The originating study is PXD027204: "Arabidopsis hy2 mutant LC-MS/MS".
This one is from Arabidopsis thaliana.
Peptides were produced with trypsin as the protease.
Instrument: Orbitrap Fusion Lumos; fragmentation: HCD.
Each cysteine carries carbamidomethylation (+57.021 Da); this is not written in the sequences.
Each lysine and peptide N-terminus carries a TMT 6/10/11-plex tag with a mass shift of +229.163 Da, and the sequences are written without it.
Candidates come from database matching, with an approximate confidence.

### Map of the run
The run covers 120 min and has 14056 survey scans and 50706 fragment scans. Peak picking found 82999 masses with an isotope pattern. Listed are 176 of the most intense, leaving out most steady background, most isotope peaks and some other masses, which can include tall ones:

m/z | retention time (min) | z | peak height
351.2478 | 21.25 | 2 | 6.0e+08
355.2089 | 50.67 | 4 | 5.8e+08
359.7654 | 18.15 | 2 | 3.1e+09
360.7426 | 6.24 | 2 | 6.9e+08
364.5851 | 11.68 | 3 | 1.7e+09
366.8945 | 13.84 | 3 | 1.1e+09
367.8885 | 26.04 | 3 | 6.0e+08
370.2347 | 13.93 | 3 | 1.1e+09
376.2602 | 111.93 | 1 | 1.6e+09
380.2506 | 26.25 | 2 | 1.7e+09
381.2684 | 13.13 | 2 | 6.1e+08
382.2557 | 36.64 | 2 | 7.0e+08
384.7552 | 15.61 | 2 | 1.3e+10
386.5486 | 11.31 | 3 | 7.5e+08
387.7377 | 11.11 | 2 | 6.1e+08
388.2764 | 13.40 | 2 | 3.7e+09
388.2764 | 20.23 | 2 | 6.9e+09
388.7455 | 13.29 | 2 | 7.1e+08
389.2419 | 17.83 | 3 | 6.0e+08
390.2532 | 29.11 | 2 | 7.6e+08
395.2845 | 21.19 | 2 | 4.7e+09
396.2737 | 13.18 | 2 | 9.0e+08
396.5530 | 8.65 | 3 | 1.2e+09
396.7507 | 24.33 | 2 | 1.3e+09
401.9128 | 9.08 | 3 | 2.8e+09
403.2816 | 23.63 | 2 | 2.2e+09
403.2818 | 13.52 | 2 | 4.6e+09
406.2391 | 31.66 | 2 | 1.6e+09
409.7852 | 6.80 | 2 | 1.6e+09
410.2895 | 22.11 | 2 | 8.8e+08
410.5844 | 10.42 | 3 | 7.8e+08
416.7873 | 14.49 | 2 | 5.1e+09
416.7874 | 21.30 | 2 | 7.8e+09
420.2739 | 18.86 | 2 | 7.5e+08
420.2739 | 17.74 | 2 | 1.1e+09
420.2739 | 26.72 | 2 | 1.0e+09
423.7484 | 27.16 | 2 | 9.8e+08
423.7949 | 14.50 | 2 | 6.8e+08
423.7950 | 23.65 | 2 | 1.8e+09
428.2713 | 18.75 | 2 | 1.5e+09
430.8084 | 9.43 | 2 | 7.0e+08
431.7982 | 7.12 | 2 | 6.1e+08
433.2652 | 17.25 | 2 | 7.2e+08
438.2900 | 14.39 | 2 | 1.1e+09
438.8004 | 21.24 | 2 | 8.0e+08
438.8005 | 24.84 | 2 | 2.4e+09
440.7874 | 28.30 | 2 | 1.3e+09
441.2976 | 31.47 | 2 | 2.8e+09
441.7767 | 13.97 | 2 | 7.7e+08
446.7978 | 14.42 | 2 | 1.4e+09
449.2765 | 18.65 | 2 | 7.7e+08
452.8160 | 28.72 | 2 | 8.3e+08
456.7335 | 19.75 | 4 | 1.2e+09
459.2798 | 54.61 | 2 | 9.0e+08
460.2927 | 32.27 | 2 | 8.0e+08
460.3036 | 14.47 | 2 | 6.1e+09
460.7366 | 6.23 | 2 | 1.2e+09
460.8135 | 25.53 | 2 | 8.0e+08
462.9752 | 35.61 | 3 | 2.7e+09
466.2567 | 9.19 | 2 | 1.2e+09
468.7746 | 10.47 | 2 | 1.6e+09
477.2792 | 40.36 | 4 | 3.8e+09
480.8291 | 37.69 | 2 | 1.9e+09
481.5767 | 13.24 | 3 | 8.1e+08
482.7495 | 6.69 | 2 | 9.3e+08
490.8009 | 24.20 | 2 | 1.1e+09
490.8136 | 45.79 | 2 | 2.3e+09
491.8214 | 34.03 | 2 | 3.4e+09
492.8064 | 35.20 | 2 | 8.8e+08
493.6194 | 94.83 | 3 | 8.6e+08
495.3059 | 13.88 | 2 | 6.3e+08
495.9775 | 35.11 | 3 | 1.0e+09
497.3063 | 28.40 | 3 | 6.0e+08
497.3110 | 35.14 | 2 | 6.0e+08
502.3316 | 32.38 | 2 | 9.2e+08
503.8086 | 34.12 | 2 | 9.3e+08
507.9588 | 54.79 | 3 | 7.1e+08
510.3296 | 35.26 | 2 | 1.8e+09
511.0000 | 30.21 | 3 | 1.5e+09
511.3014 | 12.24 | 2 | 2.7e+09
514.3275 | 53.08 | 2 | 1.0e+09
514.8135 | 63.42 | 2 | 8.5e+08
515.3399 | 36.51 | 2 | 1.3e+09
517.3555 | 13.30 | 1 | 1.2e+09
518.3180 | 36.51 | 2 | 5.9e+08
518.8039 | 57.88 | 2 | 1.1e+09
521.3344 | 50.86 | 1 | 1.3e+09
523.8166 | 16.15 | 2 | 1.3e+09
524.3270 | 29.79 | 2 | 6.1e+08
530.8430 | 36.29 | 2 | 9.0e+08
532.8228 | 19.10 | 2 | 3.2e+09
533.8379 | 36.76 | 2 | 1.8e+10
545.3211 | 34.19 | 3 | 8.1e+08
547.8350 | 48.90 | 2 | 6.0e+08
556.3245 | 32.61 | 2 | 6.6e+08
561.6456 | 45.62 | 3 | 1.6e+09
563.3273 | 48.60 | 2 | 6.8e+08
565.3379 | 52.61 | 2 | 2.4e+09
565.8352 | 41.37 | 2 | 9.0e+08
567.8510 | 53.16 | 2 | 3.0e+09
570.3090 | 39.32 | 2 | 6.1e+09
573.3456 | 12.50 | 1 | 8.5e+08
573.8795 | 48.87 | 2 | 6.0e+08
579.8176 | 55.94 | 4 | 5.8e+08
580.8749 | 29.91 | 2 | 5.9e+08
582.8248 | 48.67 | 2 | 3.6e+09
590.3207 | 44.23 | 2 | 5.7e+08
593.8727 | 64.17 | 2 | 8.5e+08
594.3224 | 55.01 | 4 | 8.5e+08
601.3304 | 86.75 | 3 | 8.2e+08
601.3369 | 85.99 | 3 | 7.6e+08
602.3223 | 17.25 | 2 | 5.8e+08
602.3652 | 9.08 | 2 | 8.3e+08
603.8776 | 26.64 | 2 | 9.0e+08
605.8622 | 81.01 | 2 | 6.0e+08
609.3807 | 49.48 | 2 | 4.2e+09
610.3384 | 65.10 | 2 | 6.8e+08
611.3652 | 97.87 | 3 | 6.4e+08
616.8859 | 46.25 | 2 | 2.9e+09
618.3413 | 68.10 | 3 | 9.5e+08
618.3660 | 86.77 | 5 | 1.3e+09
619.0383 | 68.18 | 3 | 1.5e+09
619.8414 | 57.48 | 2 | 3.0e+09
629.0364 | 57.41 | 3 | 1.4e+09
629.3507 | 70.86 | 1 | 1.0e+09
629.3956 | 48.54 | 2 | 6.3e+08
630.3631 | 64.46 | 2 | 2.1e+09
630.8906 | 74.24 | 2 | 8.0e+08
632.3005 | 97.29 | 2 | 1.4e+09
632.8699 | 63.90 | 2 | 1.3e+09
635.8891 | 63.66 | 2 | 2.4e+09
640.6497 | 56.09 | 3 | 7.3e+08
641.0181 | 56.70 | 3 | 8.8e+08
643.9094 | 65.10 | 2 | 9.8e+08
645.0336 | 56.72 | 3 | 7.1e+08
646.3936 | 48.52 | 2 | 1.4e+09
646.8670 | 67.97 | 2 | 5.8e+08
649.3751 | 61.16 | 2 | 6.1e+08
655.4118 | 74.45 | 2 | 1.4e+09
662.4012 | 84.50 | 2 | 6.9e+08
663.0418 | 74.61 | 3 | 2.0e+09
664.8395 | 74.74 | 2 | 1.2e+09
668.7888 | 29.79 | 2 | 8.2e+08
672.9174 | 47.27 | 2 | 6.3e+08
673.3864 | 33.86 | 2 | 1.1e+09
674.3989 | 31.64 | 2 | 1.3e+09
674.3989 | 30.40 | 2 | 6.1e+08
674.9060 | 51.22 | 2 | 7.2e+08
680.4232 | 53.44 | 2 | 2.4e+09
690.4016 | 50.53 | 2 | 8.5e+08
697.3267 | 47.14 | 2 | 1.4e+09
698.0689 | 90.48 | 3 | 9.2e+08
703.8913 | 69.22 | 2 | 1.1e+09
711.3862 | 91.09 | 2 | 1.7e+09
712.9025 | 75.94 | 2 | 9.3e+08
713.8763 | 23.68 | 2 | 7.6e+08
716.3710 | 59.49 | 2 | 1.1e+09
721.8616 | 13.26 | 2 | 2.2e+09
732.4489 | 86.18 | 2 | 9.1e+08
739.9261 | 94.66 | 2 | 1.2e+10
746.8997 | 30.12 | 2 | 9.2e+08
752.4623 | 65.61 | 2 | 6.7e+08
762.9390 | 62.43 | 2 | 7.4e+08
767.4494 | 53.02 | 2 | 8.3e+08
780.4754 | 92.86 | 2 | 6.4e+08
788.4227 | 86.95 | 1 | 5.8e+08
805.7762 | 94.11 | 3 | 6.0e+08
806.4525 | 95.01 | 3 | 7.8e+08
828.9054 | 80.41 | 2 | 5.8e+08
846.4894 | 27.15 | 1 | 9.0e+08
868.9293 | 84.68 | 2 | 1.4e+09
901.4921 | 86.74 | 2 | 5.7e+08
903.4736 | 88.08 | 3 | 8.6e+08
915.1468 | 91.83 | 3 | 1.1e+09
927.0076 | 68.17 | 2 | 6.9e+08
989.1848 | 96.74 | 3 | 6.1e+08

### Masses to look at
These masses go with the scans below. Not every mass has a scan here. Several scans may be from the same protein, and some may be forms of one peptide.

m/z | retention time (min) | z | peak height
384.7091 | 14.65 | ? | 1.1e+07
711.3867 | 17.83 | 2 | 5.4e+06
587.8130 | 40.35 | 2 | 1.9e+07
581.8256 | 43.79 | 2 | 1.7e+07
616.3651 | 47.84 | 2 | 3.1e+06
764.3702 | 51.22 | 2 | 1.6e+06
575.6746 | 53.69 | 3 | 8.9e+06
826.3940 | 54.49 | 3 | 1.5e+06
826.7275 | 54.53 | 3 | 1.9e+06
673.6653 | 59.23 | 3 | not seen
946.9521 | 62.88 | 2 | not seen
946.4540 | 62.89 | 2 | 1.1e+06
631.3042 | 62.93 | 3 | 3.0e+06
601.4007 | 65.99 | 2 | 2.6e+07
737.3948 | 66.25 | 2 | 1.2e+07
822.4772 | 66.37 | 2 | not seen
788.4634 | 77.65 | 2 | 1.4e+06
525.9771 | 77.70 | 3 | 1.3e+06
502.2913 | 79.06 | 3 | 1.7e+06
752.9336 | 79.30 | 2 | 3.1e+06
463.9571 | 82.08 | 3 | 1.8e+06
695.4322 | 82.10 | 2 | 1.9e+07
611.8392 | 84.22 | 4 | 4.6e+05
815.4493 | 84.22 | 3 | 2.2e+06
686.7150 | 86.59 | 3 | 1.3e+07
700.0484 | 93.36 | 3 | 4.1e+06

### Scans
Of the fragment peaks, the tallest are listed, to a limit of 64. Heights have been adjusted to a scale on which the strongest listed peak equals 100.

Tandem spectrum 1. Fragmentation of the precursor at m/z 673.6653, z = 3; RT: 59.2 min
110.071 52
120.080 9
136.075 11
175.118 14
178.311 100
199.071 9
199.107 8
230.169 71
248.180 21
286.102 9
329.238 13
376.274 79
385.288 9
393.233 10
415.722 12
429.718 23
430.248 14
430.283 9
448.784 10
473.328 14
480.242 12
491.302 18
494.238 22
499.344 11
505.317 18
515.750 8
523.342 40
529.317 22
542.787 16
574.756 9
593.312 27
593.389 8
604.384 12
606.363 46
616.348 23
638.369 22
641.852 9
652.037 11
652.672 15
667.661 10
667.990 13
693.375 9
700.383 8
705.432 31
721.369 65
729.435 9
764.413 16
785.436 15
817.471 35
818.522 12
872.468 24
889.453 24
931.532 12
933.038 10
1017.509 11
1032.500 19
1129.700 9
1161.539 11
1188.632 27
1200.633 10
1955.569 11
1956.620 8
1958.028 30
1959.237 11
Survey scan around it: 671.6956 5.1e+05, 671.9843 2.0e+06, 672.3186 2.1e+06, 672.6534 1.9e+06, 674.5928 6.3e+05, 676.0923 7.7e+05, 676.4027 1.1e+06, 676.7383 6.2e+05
Ion assignments:
376.27 → y1
523.34 → y2
638.37 → y3
785.44 → y4
872.47 → y5
1032.50 → y6
1161.54 → y7
393.23 → b1
593.31 → b3
721.37 → b4
429.72 → b5²⁺
494.24 → b6²⁺
693.38 → a4
667.66 → precursor-H2O³⁺
110.07 → H immonium
120.08 → F immonium
136.08 → Y immonium
230.17 → whole tag
667.99 → precursor-H2O³⁺ M+1
Call: YAEQHECSFDFK
Estimated probability: 0.99
Could also be: none found
Source protein: Zinc finger A20 and AN1 domain-containing stress-associated protein 3 (SAP3, Q9ZNU9)

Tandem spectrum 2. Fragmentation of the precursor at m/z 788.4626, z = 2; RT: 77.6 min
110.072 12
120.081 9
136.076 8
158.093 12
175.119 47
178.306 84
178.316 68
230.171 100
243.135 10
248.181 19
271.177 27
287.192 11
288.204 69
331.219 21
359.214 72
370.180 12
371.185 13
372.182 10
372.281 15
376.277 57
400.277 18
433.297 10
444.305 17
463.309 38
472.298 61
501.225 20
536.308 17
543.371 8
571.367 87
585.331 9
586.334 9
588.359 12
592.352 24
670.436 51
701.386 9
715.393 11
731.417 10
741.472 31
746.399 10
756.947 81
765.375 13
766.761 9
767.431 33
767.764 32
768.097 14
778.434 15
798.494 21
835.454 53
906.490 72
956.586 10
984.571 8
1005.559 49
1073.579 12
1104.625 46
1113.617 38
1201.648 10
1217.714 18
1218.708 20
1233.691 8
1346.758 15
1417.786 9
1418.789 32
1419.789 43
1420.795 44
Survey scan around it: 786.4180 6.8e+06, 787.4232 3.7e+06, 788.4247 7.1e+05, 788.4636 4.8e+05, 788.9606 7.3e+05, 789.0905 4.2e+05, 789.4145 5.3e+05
Ion assignments:
376.28 → y1
463.31 → y2
592.35 → y3
778.43 → y4
835.45 → y5
906.49 → y6
1005.56 → y7
1104.63 → y8
1217.71 → y9
359.21 → b1
472.30 → b2
571.37 → b3
670.44 → b4
741.47 → b5
798.49 → b6
984.57 → b7
1113.62 → b8
331.22 → a1
444.31 → a2
543.37 → a3
956.59 → a7
230.17 → whole tag
1218.71 → y9 M+1
Call: EIVVAGWESK
Estimated probability: 0.99
Could also be: none found
Source protein: Glutathione S-transferase DHAR2 (DHAR2, Q9FRL8)

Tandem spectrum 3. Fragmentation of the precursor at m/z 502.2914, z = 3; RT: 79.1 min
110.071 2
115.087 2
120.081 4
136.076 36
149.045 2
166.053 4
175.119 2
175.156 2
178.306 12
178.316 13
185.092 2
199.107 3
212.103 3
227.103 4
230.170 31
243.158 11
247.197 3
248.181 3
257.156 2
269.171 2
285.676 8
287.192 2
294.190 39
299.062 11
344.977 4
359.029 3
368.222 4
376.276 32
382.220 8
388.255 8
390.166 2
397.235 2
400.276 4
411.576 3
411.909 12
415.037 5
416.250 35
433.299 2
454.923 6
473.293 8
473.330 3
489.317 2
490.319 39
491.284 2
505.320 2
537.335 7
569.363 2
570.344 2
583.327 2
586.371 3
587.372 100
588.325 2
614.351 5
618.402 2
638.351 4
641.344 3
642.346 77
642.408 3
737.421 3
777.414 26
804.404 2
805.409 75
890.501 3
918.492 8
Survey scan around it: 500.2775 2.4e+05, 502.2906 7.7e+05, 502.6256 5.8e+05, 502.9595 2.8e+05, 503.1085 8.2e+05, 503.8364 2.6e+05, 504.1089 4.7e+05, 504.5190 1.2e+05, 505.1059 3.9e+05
Ion assignments:
376.28 → y1
490.32 → y2
587.37 → y3
294.19 → y3²⁺
416.25 → b1
642.35 → b3
805.41 → b4
918.49 → b5
473.29 → y2-NH3
569.36 → y3-H2O
570.34 → y3-NH3
285.68 → y3-NH3²⁺
388.26 → a1
614.35 → a3
777.41 → a4
890.50 → a5
199.11 → int. PE-CO
212.10 → int. PN
227.10 → int. PE
390.17 → int. PEY
136.08 → Y immonium
230.17 → whole tag
Call: WPEYIPNK
Estimated probability: 0.65
Could also be: WPEYLPNK, probability 0.35
Mass alone cannot separate the I and L versions.
Source protein: Methylthioalkylmalate synthase 1, chloroplastic (MAM1, Q9FG67) (or a close relative)

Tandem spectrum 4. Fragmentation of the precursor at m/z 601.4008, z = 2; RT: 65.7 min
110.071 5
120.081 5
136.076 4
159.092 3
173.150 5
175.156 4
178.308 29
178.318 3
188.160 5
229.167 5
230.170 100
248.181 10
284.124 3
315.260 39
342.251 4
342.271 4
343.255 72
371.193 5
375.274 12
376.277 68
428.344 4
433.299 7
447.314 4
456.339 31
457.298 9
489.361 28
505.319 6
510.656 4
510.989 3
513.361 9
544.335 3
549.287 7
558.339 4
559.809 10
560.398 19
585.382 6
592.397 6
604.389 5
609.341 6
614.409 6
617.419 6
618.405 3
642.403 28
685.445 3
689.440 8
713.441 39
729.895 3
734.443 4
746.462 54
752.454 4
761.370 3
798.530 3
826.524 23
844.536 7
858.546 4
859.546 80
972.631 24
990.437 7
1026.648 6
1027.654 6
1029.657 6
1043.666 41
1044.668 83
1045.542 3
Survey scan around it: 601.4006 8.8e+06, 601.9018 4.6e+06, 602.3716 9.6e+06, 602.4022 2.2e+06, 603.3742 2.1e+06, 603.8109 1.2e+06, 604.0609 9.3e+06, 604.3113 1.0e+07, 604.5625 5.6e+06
Ion assignments:
376.28 → y1
489.36 → y2
560.40 → y3
689.44 → y4
746.46 → y5
859.55 → y6
343.26 → b1
456.34 → b2
513.36 → b3
642.40 → b4
713.44 → b5
826.52 → b6
315.26 → a1
428.34 → a2
614.41 → a4
685.45 → a5
798.53 → a6
592.40 → precursor-H2O²⁺
371.19 → int. LGEA
230.17 → whole tag
Call: ILGEAIK
Estimated probability: 0.98
Could also be: none found
Source protein: Methylthioalkylmalate synthase 1, chloroplastic (MAM1, Q9FG67) (or a close relative)

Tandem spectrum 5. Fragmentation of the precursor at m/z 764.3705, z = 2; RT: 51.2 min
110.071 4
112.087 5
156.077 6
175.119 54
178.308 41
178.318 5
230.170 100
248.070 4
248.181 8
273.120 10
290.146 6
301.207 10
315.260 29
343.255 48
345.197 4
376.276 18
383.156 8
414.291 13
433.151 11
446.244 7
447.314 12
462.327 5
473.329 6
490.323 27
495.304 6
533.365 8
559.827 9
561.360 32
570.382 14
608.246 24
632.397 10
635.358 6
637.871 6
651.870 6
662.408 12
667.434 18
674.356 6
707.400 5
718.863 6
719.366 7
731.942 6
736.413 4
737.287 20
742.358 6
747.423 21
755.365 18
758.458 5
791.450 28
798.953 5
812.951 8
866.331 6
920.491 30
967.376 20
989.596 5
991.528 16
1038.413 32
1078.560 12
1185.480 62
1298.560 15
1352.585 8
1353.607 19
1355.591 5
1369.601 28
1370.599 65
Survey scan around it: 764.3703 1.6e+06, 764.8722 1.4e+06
Ion assignments:
175.12 → y1
290.15 → y2
608.25 → y5
737.29 → y6
866.33 → y7
967.38 → y8
1038.41 → y9
1185.48 → y10
343.26 → b1
490.32 → b2
561.36 → b3
662.41 → b4
791.45 → b5
920.49 → b6
991.53 → b7
1078.56 → b8
1353.61 → b10
273.12 → y2-NH3
433.15 → y3-NH3
315.26 → a1
462.33 → a2
533.37 → a3
755.37 → precursor-H2O²⁺
248.07 → int. SC
112.09 → R-NH3 immonium
230.17 → whole tag
Call: LFATEEASCDR
Estimated probability: 0.99
Could also be: none found
Source protein: RIC1 C-terminal alpha solenoid region domain-containing protein (C24_LOCUS16402, A0A5S9XMS9)
Looks chimeric with: DLTDSKPSPPQPPPK (3+), giving y1 376.28, y2 473.33, y3 570.38, y4 667.43, b4 674.36, y7 989.60

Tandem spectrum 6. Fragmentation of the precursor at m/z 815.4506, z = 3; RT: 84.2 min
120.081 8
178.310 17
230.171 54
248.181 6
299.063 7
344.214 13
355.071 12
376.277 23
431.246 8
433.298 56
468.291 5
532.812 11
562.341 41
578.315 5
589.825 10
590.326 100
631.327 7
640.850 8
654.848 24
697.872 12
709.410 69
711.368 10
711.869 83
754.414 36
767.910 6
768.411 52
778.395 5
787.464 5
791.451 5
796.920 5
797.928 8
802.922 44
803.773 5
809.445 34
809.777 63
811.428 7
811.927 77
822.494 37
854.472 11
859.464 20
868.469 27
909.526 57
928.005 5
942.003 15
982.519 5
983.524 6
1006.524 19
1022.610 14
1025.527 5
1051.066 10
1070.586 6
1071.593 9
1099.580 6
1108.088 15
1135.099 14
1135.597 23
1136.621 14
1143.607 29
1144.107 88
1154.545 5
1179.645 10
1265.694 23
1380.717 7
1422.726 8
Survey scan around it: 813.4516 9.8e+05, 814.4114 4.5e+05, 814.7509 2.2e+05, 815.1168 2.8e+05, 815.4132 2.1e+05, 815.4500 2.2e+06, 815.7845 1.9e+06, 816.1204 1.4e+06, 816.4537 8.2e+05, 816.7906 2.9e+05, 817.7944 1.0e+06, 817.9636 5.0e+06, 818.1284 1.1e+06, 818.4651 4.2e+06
Ion assignments:
376.28 → y1
433.30 → y2
562.34 → y3
709.41 → y4
822.49 → y5
909.53 → y6
1022.61 → y7
1265.69 → y9
1380.72 → y10
1051.07 → y14²⁺
344.21 → b1
431.25 → b2
578.32 → b3
468.29 → b4²⁺
532.81 → b5²⁺
1179.65 → b6
590.33 → b6²⁺
654.85 → b7²⁺
1422.73 → b8
711.87 → b8²⁺
768.41 → b9²⁺
811.93 → b10²⁺
868.47 → b11²⁺
942.00 → b12²⁺
1006.52 → b13²⁺
802.92 → b10-H2O²⁺
859.46 → b11-H2O²⁺
809.45 → precursor-H2O³⁺
809.78 → precursor-NH3³⁺
120.08 → F immonium
230.17 → whole tag
Call: NSFKEDENLSLFEGK
Estimated probability: 0.99
Could also be: none found
Source protein: Uncharacterized protein AT4g20720 (F21C20.70, Q9SVH5)

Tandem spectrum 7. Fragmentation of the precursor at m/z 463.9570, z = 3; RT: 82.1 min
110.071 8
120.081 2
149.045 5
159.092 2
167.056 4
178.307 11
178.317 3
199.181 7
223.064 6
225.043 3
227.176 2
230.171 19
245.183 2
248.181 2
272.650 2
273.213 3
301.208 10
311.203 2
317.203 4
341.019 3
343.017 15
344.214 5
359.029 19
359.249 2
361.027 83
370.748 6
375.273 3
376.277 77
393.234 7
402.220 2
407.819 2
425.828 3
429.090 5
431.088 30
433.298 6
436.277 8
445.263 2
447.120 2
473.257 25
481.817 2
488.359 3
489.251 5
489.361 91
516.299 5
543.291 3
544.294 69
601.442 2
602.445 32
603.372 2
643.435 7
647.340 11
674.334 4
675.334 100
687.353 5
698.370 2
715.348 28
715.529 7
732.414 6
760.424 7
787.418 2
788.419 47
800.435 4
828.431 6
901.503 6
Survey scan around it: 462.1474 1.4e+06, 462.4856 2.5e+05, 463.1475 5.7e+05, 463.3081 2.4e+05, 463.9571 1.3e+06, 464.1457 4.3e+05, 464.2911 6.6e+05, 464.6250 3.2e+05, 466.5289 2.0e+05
Ion assignments:
376.28 → y1
489.36 → y2
245.18 → y2²⁺
602.45 → y3
715.53 → y4
344.21 → b1
473.26 → b2
544.29 → b3
675.33 → b4
788.42 → b5
901.50 → b6
359.25 → y1-NH3
445.26 → a2
516.30 → a3
647.34 → a4
760.42 → a5
199.18 → int. LL-CO
227.18 → int. LL
230.17 → whole tag
Call: NEAMLLLK
Estimated probability: 0.99
Could also be: none found
Source protein: Protein RETICULATA-RELATED 4, chloroplastic (RER4, Q94CJ5)

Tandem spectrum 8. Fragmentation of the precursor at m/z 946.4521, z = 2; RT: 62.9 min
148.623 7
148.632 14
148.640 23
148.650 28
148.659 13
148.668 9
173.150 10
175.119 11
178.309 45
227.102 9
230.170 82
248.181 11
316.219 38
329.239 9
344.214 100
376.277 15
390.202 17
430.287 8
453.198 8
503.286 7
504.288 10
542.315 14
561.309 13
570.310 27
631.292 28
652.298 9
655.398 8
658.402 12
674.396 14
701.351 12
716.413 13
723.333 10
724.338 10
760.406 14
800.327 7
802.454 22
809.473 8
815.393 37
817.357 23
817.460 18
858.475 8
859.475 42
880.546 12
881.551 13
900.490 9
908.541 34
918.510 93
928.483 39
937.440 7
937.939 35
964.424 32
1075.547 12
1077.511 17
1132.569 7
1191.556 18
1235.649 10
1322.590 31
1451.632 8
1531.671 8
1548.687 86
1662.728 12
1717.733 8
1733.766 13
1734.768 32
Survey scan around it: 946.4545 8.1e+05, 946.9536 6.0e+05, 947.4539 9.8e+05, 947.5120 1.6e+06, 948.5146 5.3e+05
Ion assignments:
175.12 → y1
631.29 → y5
817.36 → y7
964.42 → y8
1077.51 → y9
1191.56 → y10
1322.59 → y11
1451.63 → y12
1548.69 → y13
344.21 → b1
570.31 → b3
701.35 → b4
815.39 → b5
928.48 → b6
1075.55 → b7
1132.57 → b8
800.33 → y7-NH3
1531.67 → y13-NH3
316.22 → a1
542.32 → a3
937.44 → precursor-H2O²⁺
937.94 → precursor-NH3²⁺
227.10 → int. PE
230.17 → whole tag
Call: NPEMNLFGENNNNR
Estimated probability: 0.99
Could also be: none found
Source protein: Uncharacterized protein AT4g20720 (F21C20.70, Q9SVH5)

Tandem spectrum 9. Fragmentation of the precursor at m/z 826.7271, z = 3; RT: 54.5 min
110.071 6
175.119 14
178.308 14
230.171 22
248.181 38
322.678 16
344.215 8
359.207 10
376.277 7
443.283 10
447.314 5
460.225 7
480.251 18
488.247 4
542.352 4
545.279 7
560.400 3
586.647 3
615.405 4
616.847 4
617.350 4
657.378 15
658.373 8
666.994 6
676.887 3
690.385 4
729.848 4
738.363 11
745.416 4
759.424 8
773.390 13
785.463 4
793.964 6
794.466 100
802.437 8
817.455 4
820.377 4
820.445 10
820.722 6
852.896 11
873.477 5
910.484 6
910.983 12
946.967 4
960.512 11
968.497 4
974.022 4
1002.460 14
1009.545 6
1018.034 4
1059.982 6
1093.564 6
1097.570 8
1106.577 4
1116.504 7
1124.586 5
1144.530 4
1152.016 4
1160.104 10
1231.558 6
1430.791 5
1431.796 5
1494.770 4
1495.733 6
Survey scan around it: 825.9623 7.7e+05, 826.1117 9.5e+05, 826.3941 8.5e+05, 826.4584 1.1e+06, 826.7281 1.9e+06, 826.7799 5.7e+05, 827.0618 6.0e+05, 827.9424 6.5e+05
Ion assignments:
175.12 → y1
488.25 → y4
322.68 → y5²⁺
480.25 → y8²⁺
738.36 → y13²⁺
852.90 → y15²⁺
545.28 → b3
773.39 → b5
1002.46 → b7
1116.50 → b8
1059.98 → b17²⁺
1144.53 → y10-NH3
1231.56 → y11-NH3
729.85 → y13-NH3²⁺
820.72 → precursor-NH3³⁺
230.17 → whole tag
Call: EGELDNDNLSSDLSDREPSR isolated at M+1
Estimated probability: 0.99
Could also be: none found
Source protein: RIC1 C-terminal alpha solenoid region domain-containing protein (C24_LOCUS16402, A0A5S9XMS9)

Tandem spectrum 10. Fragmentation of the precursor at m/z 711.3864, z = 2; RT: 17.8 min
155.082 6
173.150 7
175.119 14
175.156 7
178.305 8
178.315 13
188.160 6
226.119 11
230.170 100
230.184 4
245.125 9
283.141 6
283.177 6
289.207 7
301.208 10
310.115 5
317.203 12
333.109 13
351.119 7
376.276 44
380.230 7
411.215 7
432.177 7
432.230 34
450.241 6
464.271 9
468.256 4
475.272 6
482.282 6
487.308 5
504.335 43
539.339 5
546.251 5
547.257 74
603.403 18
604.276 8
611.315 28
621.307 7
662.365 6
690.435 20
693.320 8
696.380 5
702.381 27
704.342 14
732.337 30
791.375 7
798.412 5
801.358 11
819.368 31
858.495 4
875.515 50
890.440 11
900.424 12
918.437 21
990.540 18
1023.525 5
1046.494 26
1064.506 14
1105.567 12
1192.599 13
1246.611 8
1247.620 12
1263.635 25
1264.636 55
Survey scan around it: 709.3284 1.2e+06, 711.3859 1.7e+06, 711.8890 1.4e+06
Ion assignments:
376.28 → y1
504.34 → y2
603.40 → y3
690.44 → y4
875.52 → y6
990.54 → y7
1105.57 → y8
317.20 → b1
432.23 → b2
547.26 → b3
604.28 → b4
732.34 → b5
819.37 → b6
918.44 → b7
1046.49 → b8
487.31 → y2-NH3
858.50 → y6-NH3
801.36 → b6-H2O
900.42 → b7-H2O
289.21 → a1
704.34 → a5
791.38 → a6
890.44 → a7
702.38 → precursor-H2O²⁺
230.17 → whole tag
Call: SDDGQSVQK
Estimated probability: 0.99
Could also be: none found
Source protein: Uncharacterized protein AT4g20720 (F21C20.70, Q9SVH5)

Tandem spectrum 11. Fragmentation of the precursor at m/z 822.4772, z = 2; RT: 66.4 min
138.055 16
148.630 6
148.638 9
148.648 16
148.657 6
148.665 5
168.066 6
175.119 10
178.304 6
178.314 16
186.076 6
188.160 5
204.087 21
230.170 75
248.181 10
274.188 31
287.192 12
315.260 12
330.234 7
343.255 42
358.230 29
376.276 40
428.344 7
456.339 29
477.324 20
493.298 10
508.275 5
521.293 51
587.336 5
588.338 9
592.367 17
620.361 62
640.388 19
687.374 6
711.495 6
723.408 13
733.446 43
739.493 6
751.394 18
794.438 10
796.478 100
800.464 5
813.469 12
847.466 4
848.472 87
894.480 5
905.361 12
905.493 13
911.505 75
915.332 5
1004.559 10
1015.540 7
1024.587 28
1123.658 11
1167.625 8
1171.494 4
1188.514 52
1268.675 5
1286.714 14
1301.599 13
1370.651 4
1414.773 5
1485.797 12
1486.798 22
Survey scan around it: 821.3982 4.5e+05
Ion assignments:
376.28 → y1
477.32 → y2
640.39 → y3
796.48 → y5
911.51 → y6
1024.59 → y7
1123.66 → y8
1286.71 → y9
287.19 → b1
358.23 → b2
521.29 → b3
620.36 → b4
733.45 → b5
848.47 → b6
905.49 → b7
1004.56 → b8
1167.63 → b9
1268.68 → b10
894.48 → y6-NH3
330.23 → a2
493.30 → a3
592.37 → a4
813.47 → precursor-H2O²⁺
230.17 → whole tag
Call: GAYVIN(+0.98)GVYTK
Estimated probability: 0.99
Could also be: none found
Source protein: Methylthioalkylmalate synthase 1, chloroplastic (MAM1, Q9FG67)

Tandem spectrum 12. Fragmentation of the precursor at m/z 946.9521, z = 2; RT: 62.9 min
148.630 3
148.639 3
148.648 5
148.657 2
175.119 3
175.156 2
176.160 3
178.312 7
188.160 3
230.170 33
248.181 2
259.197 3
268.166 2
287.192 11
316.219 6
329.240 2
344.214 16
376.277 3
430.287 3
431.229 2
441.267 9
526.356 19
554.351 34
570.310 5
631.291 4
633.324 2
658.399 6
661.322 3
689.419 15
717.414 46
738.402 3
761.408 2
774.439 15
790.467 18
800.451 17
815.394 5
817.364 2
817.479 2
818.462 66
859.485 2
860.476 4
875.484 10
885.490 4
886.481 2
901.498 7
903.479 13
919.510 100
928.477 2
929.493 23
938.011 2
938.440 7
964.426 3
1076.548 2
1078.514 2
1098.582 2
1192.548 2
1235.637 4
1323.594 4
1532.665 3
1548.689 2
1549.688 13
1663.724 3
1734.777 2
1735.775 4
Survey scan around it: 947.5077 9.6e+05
Ion assignments:
175.12 → y1
631.29 → y5
817.36 → y7
964.43 → y8
1548.69 → y13
344.21 → b1
441.27 → b2
570.31 → b3
815.39 → b5
928.48 → b6
316.22 → a1
230.17 → whole tag
1549.69 → y13 M+1
Call: NPEMNLFGENNNNR isolated at M+1
Estimated probability: 0.90
Could also be: none found
Source protein: Uncharacterized protein AT4g20720 (F21C20.70, Q9SVH5)

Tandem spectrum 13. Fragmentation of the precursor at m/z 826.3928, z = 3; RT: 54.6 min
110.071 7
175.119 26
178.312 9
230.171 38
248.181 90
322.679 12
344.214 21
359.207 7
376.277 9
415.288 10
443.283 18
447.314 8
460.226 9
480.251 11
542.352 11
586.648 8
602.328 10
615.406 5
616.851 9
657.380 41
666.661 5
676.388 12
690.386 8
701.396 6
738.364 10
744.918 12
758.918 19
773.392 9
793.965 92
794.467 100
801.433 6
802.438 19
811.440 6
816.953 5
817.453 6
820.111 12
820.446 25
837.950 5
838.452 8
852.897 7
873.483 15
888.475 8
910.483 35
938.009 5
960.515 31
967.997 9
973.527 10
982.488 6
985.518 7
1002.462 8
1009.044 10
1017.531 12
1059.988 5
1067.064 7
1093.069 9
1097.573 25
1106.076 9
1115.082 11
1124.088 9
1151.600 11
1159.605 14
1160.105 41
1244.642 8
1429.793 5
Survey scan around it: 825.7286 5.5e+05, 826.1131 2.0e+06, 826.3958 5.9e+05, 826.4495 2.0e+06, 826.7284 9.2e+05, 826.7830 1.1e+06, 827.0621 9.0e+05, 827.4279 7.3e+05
Ion assignments:
175.12 → y1
322.68 → y5²⁺
480.25 → y8²⁺
738.36 → y13²⁺
852.90 → y15²⁺
773.39 → b5
1002.46 → b7
1059.99 → b17²⁺
230.17 → whole tag
Call: EGELDNDNLSSDLSDREPSR
Estimated probability: 0.90
Could also be: none found
Source protein: RIC1 C-terminal alpha solenoid region domain-containing protein (C24_LOCUS16402, A0A5S9XMS9)

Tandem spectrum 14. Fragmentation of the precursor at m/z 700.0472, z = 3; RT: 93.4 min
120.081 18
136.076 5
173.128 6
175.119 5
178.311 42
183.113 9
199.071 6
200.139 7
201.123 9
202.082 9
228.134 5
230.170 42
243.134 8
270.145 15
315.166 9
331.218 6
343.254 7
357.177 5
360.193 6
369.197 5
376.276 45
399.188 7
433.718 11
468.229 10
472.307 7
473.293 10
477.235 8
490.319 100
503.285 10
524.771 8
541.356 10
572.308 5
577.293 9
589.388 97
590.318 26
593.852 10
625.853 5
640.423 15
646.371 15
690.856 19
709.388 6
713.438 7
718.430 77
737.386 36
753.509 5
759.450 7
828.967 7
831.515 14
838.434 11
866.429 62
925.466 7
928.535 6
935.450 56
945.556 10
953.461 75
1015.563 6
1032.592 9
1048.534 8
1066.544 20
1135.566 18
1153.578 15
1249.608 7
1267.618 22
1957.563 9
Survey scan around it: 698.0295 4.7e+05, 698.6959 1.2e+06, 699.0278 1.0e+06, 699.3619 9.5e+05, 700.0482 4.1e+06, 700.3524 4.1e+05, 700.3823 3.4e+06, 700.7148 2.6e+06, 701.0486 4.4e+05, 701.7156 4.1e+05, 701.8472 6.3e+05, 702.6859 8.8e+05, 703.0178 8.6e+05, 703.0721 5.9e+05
Ion assignments:
376.28 → y1
490.32 → y2
589.39 → y3
718.43 → y4
831.52 → y5
945.56 → y6
1032.59 → y7
343.25 → b1
503.29 → b2
590.32 → b3
737.39 → b4
866.43 → b5
953.46 → b6
1066.54 → b7
1153.58 → b8
1267.62 → b9
472.31 → y2-H2O
473.29 → y2-NH3
928.54 → y6-NH3
1015.56 → y7-NH3
572.31 → b3-H2O
935.45 → b6-H2O
1048.53 → b7-H2O
1135.57 → b8-H2O
1249.61 → b9-H2O
709.39 → a4
838.43 → a5
925.47 → a6
173.13 → int. SL-CO
183.11 → int. SL-H2O
200.14 → int. NL-CO
201.12 → int. SL
202.08 → int. SN
228.13 → int. NL
243.13 → int. LE
315.17 → int. LSN
357.18 → int. NLE
477.24 → int. FESL
120.08 → F immonium
230.17 → whole tag
Call: LCSFESLSNLEVNK
Estimated probability: 0.99
Could also be: none found
Source protein: Cytosolic sulfotransferase 12 (SOT12, P52839)
Looks chimeric with: TPIVIDDDNELGLMAVR (3+), giving y1 175.12, b3 541.36, b4 640.42, y6 646.37, b5 753.51, y7 759.45

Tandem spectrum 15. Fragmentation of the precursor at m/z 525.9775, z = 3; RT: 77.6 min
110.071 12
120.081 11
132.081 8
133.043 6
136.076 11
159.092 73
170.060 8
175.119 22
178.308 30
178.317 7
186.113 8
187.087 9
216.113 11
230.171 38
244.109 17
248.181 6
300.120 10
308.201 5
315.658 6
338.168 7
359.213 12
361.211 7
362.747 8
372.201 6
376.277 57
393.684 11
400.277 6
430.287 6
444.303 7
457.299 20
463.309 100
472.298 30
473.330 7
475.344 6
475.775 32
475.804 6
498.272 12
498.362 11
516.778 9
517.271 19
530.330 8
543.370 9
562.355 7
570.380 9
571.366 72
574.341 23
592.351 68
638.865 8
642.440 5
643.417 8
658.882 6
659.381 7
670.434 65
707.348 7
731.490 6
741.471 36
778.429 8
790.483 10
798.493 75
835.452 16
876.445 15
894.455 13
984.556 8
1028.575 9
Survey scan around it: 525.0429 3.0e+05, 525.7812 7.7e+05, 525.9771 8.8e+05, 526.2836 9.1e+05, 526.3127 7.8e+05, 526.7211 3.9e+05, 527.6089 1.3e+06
Same neutral mass as scan 2, at another charge and at about the same time. The peaks in common include scan 2's b4, b5, b6, y1, y2, y3, y4 and y5.
Ion assignments:
376.28 → y1
463.31 → y2
592.35 → y3
778.43 → y4
835.45 → y5
359.21 → b1
472.30 → b2
571.37 → b3
670.43 → b4
741.47 → b5
798.49 → b6
574.34 → y3-H2O
444.30 → a2
543.37 → a3
642.44 → a4
216.11 → int. GW-CO
244.11 → int. GW
159.09 → W immonium
230.17 → whole tag
Call: EIVVAGWESK
Estimated probability: 0.99
Could also be: none found
Source protein: Glutathione S-transferase DHAR2 (DHAR2, Q9FRL8)

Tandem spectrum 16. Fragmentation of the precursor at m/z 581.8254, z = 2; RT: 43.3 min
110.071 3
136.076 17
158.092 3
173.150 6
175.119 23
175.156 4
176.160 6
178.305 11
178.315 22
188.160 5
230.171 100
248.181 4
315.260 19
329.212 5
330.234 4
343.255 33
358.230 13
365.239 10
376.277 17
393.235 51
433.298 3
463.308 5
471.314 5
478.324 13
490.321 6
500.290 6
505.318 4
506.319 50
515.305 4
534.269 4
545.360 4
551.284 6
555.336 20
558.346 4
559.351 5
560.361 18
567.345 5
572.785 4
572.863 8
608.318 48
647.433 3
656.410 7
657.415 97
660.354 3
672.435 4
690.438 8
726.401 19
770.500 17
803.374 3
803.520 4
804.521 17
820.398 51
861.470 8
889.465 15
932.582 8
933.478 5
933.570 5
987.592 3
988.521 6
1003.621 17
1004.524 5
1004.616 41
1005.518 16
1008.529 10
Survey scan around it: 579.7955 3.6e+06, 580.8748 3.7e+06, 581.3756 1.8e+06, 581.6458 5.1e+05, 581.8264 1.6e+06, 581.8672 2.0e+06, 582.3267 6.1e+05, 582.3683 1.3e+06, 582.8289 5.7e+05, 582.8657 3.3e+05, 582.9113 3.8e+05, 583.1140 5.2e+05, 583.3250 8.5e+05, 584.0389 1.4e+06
Ion assignments:
175.12 → y1
608.32 → y5
820.40 → y7
343.26 → b1
555.34 → b3
726.40 → b5
889.47 → b6
158.09 → y1-NH3
534.27 → y4-NH3
803.37 → y7-NH3
315.26 → a1
861.47 → a6
136.08 → Y immonium
230.17 → whole tag
Call: LPDGNYVR
Estimated probability: 0.98
Could also be: none found
Source protein: Methylthioalkylmalate synthase 1, chloroplastic (MAM1, Q9FG67)

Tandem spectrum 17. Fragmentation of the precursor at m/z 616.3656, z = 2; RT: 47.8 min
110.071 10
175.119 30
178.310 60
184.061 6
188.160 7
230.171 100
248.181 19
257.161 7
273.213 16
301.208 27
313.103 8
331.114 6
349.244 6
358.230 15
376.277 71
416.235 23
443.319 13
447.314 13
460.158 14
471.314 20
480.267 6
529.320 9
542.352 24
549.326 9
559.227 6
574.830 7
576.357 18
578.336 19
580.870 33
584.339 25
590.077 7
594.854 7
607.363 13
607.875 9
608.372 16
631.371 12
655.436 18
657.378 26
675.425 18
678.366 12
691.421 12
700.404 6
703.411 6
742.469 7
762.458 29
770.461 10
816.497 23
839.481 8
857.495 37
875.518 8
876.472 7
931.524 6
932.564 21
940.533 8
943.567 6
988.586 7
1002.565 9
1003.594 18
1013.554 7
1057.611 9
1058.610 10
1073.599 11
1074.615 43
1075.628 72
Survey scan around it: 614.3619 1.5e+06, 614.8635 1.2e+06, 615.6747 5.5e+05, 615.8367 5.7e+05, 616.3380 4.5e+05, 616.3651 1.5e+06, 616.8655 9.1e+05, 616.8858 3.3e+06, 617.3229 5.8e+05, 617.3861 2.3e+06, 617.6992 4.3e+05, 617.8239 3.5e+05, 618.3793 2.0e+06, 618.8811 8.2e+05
Ion assignments:
175.12 → y1
703.41 → y6
816.50 → y7
931.52 → y8
301.21 → b1
416.24 → b2
529.32 → b3
657.38 → b4
770.46 → b5
857.50 → b6
1057.61 → b8
257.16 → y2-NH3
839.48 → b6-H2O
940.53 → b7-H2O
273.21 → a1
742.47 → a5
607.36 → precursor-H2O²⁺
230.17 → whole tag
1058.61 → b8 M+1
Call: ADLQLSTVR
Estimated probability: 0.99
Could also be: none found
Source protein: RIC1 C-terminal alpha solenoid region domain-containing protein (C24_LOCUS16402, A0A5S9XMS9)

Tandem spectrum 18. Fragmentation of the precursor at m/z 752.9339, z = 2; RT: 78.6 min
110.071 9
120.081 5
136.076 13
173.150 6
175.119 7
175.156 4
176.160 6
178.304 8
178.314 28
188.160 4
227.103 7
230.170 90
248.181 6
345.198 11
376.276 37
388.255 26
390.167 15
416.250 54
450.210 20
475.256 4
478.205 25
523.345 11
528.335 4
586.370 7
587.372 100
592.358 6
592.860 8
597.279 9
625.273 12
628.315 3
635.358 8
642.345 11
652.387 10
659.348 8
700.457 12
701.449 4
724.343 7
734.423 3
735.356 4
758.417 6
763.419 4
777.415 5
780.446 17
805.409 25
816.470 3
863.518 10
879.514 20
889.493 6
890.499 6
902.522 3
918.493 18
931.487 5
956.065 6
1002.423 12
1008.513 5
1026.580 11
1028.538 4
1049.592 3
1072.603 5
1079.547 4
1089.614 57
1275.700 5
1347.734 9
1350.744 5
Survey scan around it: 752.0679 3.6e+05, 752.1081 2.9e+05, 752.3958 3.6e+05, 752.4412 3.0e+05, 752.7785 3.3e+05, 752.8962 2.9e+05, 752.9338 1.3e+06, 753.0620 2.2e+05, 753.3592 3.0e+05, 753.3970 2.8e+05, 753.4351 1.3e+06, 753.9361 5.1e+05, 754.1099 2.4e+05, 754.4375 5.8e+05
Ion assignments:
376.28 → y1
587.37 → y3
700.46 → y4
863.52 → y5
1089.61 → y7
416.25 → b1
642.35 → b3
805.41 → b4
918.49 → b5
388.26 → a1
777.42 → a4
890.50 → a5
227.10 → int. PE
390.17 → int. PEY
136.08 → Y immonium
230.17 → whole tag
Call: WPEYIPNK
Estimated probability: 0.65
Could also be: WPEYLPNK, probability 0.35
Mass alone cannot separate the I and L versions.
Source protein: Methylthioalkylmalate synthase 1, chloroplastic (MAM1, Q9FG67) (or a close relative)

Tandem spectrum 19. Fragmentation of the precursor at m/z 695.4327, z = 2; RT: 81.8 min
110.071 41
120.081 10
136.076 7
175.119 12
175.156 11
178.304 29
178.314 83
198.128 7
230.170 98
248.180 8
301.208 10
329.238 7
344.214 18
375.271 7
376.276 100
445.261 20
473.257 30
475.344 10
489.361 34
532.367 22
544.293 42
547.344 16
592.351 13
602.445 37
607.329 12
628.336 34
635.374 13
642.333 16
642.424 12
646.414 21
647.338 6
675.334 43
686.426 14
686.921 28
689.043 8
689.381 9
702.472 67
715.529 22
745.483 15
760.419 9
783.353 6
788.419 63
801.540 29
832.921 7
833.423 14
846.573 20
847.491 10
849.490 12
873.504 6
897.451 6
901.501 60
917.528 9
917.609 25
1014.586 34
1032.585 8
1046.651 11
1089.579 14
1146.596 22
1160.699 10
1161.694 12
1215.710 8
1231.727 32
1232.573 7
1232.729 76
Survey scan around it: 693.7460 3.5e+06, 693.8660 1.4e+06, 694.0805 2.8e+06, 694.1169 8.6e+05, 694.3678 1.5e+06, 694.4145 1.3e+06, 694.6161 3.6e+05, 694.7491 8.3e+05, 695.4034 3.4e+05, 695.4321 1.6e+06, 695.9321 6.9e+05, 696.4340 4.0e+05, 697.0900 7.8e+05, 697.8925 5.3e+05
Same neutral mass as scan 7, in a different charge state and at about the same time. Recurring here: scan 7's b3, b4, b5, b6, y1, y2, y3 and y4.
Ion assignments:
376.28 → y1
489.36 → y2
602.45 → y3
715.53 → y4
846.57 → y5
917.61 → y6
1046.65 → y7
344.21 → b1
473.26 → b2
544.29 → b3
675.33 → b4
788.42 → b5
901.50 → b6
1014.59 → b7
445.26 → a2
647.34 → a4
760.42 → a5
873.50 → a6
686.43 → precursor-H2O²⁺
686.92 → precursor-NH3²⁺
230.17 → whole tag
Call: NEAMLLLK
Estimated probability: 0.99
Could also be: none found
Source protein: Protein RETICULATA-RELATED 4, chloroplastic (RER4, Q94CJ5)

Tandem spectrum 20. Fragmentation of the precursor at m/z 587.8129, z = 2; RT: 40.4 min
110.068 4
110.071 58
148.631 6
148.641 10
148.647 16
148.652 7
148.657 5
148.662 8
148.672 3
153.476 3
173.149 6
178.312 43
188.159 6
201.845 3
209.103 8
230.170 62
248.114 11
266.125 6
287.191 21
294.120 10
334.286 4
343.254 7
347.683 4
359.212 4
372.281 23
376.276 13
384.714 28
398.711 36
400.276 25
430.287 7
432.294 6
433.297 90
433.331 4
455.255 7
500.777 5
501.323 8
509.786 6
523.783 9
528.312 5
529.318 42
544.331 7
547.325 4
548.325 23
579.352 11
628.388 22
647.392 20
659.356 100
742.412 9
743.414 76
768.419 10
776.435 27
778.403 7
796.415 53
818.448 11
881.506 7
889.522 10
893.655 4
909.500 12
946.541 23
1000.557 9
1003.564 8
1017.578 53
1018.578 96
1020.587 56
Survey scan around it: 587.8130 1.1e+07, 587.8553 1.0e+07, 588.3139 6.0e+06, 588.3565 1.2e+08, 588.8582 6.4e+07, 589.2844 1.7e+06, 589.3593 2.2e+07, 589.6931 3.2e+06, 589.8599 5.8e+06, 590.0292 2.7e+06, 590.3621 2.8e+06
Ion assignments: nothing assigned
Call: no reliable match
A peptide near this m/z would explain some peaks: GIEVDGK (2+), giving y1 376.28, b2 400.28, y2 433.30, b3 529.32, y3 548.33, b4 628.39, y4 647.39, b5 743.41, y5 776.44, y6 889.52

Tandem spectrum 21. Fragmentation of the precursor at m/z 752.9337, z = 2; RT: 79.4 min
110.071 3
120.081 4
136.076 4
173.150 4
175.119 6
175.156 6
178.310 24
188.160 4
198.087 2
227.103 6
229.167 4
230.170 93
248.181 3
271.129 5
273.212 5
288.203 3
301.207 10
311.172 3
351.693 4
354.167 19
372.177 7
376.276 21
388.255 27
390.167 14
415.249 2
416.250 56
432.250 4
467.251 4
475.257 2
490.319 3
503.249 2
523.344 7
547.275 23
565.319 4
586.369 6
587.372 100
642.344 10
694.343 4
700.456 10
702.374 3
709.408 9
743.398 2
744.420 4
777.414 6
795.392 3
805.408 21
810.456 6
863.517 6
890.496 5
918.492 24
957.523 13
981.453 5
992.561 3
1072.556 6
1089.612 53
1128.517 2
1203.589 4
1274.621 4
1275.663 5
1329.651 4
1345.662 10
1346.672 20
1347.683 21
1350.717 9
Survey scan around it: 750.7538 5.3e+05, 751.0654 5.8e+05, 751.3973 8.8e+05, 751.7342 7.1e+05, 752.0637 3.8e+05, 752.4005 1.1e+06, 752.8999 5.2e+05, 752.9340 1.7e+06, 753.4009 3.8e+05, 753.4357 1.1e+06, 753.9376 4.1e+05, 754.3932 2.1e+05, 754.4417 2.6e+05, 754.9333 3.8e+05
Ion assignments:
376.28 → y1
490.32 → y2
587.37 → y3
700.46 → y4
863.52 → y5
992.56 → y6
1089.61 → y7
416.25 → b1
642.34 → b3
805.41 → b4
918.49 → b5
388.26 → a1
777.41 → a4
890.50 → a5
744.42 → precursor-NH3²⁺
227.10 → int. PE
390.17 → int. PEY
503.25 → int. PEYI
136.08 → Y immonium
230.17 → whole tag
Call: WPEYIPNK
Estimated probability: 0.65
Could also be: WPEYLPNK, probability 0.35
Mass alone cannot separate the I and L versions.
Source protein: Methylthioalkylmalate synthase 1, chloroplastic (MAM1, Q9FG67) (or a close relative)
Looks chimeric with: AMDFTGEFK (2+), giving b2 432.25, y2 523.34, b3 547.28, b4 694.34, y4 709.41, b5 795.39, y5 810.46, y6 957.52, b7 981.45, y7 1072.56, b8 1128.52, y8 1203.59

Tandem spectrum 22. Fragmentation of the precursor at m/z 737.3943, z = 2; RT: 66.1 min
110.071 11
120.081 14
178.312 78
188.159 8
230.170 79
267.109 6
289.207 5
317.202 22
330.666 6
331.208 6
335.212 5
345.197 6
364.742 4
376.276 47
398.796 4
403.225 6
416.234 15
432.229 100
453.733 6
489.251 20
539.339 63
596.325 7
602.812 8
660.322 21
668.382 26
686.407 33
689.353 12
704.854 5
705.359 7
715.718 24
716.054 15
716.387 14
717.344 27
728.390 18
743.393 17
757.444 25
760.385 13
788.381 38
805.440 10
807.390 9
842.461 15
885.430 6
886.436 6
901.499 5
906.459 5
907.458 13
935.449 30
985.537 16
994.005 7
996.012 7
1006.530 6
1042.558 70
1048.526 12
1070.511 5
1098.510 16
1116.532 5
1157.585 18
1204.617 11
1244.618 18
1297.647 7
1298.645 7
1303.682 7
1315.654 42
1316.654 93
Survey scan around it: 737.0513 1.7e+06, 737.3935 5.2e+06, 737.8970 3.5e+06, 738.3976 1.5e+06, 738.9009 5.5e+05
Ion assignments:
376.28 → y1
539.34 → y2
686.41 → y3
757.44 → y4
985.54 → y6
1042.56 → y7
1157.59 → y8
317.20 → b1
432.23 → b2
489.25 → b3
717.34 → b5
788.38 → b6
935.45 → b7
1098.51 → b8
289.21 → a1
689.35 → a5
760.39 → a6
907.46 → a7
1070.51 → a8
728.39 → precursor-H2O²⁺
120.08 → F immonium
230.17 → whole tag
Call: SDGPMAFYK
Estimated probability: 0.99
Could also be: none found
Source protein: Mitochondrial uncoupling protein 1 (PUMP1, O81845)
Looks chimeric with: DAPM(+15.99)FVVGVNEHEYK (3+), giving b2 416.23, b4 660.32, y3 668.38, y4 805.44, b5 807.39, b6 906.46, y6 1048.53, y8 1204.62, y9 1303.68

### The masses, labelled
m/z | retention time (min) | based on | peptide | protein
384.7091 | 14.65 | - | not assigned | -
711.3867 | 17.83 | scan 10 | SDDGQSVQK | F21C20.70
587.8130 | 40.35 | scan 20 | not assigned | -
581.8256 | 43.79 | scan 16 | LPDGNYVR | MAM1
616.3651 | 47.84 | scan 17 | ADLQLSTVR | RIC1 C-terminal alpha solenoid region domain-containing protein (A0A5S9XMS9)
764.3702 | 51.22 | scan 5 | LFATEEASCDR | RIC1 C-terminal alpha solenoid region domain-containing protein (A0A5S9XMS9)
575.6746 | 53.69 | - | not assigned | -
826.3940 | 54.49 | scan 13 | EGELDNDNLSSDLSDREPSR | RIC1 C-terminal alpha solenoid region domain-containing protein (A0A5S9XMS9)
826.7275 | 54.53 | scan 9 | EGELDNDNLSSDLSDREPSR isolated at M+1 | RIC1 C-terminal alpha solenoid region domain-containing protein (A0A5S9XMS9)
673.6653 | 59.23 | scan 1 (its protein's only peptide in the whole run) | YAEQHECSFDFK | SAP3 (rests on one peptide)
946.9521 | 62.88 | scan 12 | NPEMNLFGENNNNR isolated at M+1 | F21C20.70
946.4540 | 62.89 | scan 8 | NPEMNLFGENNNNR | F21C20.70
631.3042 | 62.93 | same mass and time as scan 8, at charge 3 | NPEMNLFGENNNNR | F21C20.70
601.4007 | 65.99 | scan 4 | ILGEAIK | MAM1 (or a close relative)
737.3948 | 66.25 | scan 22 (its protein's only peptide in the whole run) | SDGPMAFYK | PUMP1 (rests on one peptide)
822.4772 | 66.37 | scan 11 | GAYVIN(+0.98)GVYTK | MAM1
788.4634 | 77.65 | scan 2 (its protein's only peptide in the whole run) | EIVVAGWESK | DHAR2 (rests on one peptide)
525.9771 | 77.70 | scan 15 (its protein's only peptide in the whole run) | EIVVAGWESK | DHAR2 (rests on one peptide)
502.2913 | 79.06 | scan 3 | WPEYIPNK (I or L uncertain) | MAM1 (or a close relative)
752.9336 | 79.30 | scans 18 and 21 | WPEYIPNK (I or L uncertain) | MAM1 (or a close relative)
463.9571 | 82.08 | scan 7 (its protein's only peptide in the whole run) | NEAMLLLK | RER4 (rests on one peptide)
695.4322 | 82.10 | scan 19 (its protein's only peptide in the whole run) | NEAMLLLK | RER4 (rests on one peptide)
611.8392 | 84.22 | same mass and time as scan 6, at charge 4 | NSFKEDENLSLFEGK | F21C20.70
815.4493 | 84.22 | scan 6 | NSFKEDENLSLFEGK | F21C20.70
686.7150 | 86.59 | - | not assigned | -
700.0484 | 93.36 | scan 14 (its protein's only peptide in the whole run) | LCSFESLSNLEVNK | SOT12 (rests on one peptide)

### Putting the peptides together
- Scans 3, 4, 11, 16, 18 and 21: 4 peptides of Methylthioalkylmalate synthase 1, chloroplastic (MAM1, Q9FG67). These scans cover residues 71-86, 244-250 and 342-352 of its 506 residues. 2 of the peptides could also come from a close relative.
- Scans 5, 9, 13 and 17: 3 peptides of RIC1 C-terminal alpha solenoid region domain-containing protein (C24_LOCUS16402, A0A5S9XMS9). These scans cover residues 384-394, 581-589 and 613-632 of its 1686 residues.
- Scans 6, 8, 10 and 12: 3 peptides of Uncharacterized protein AT4g20720 (F21C20.70, Q9SVH5). These scans cover residues 182-190, 305-319 and 650-663 of its 758 residues.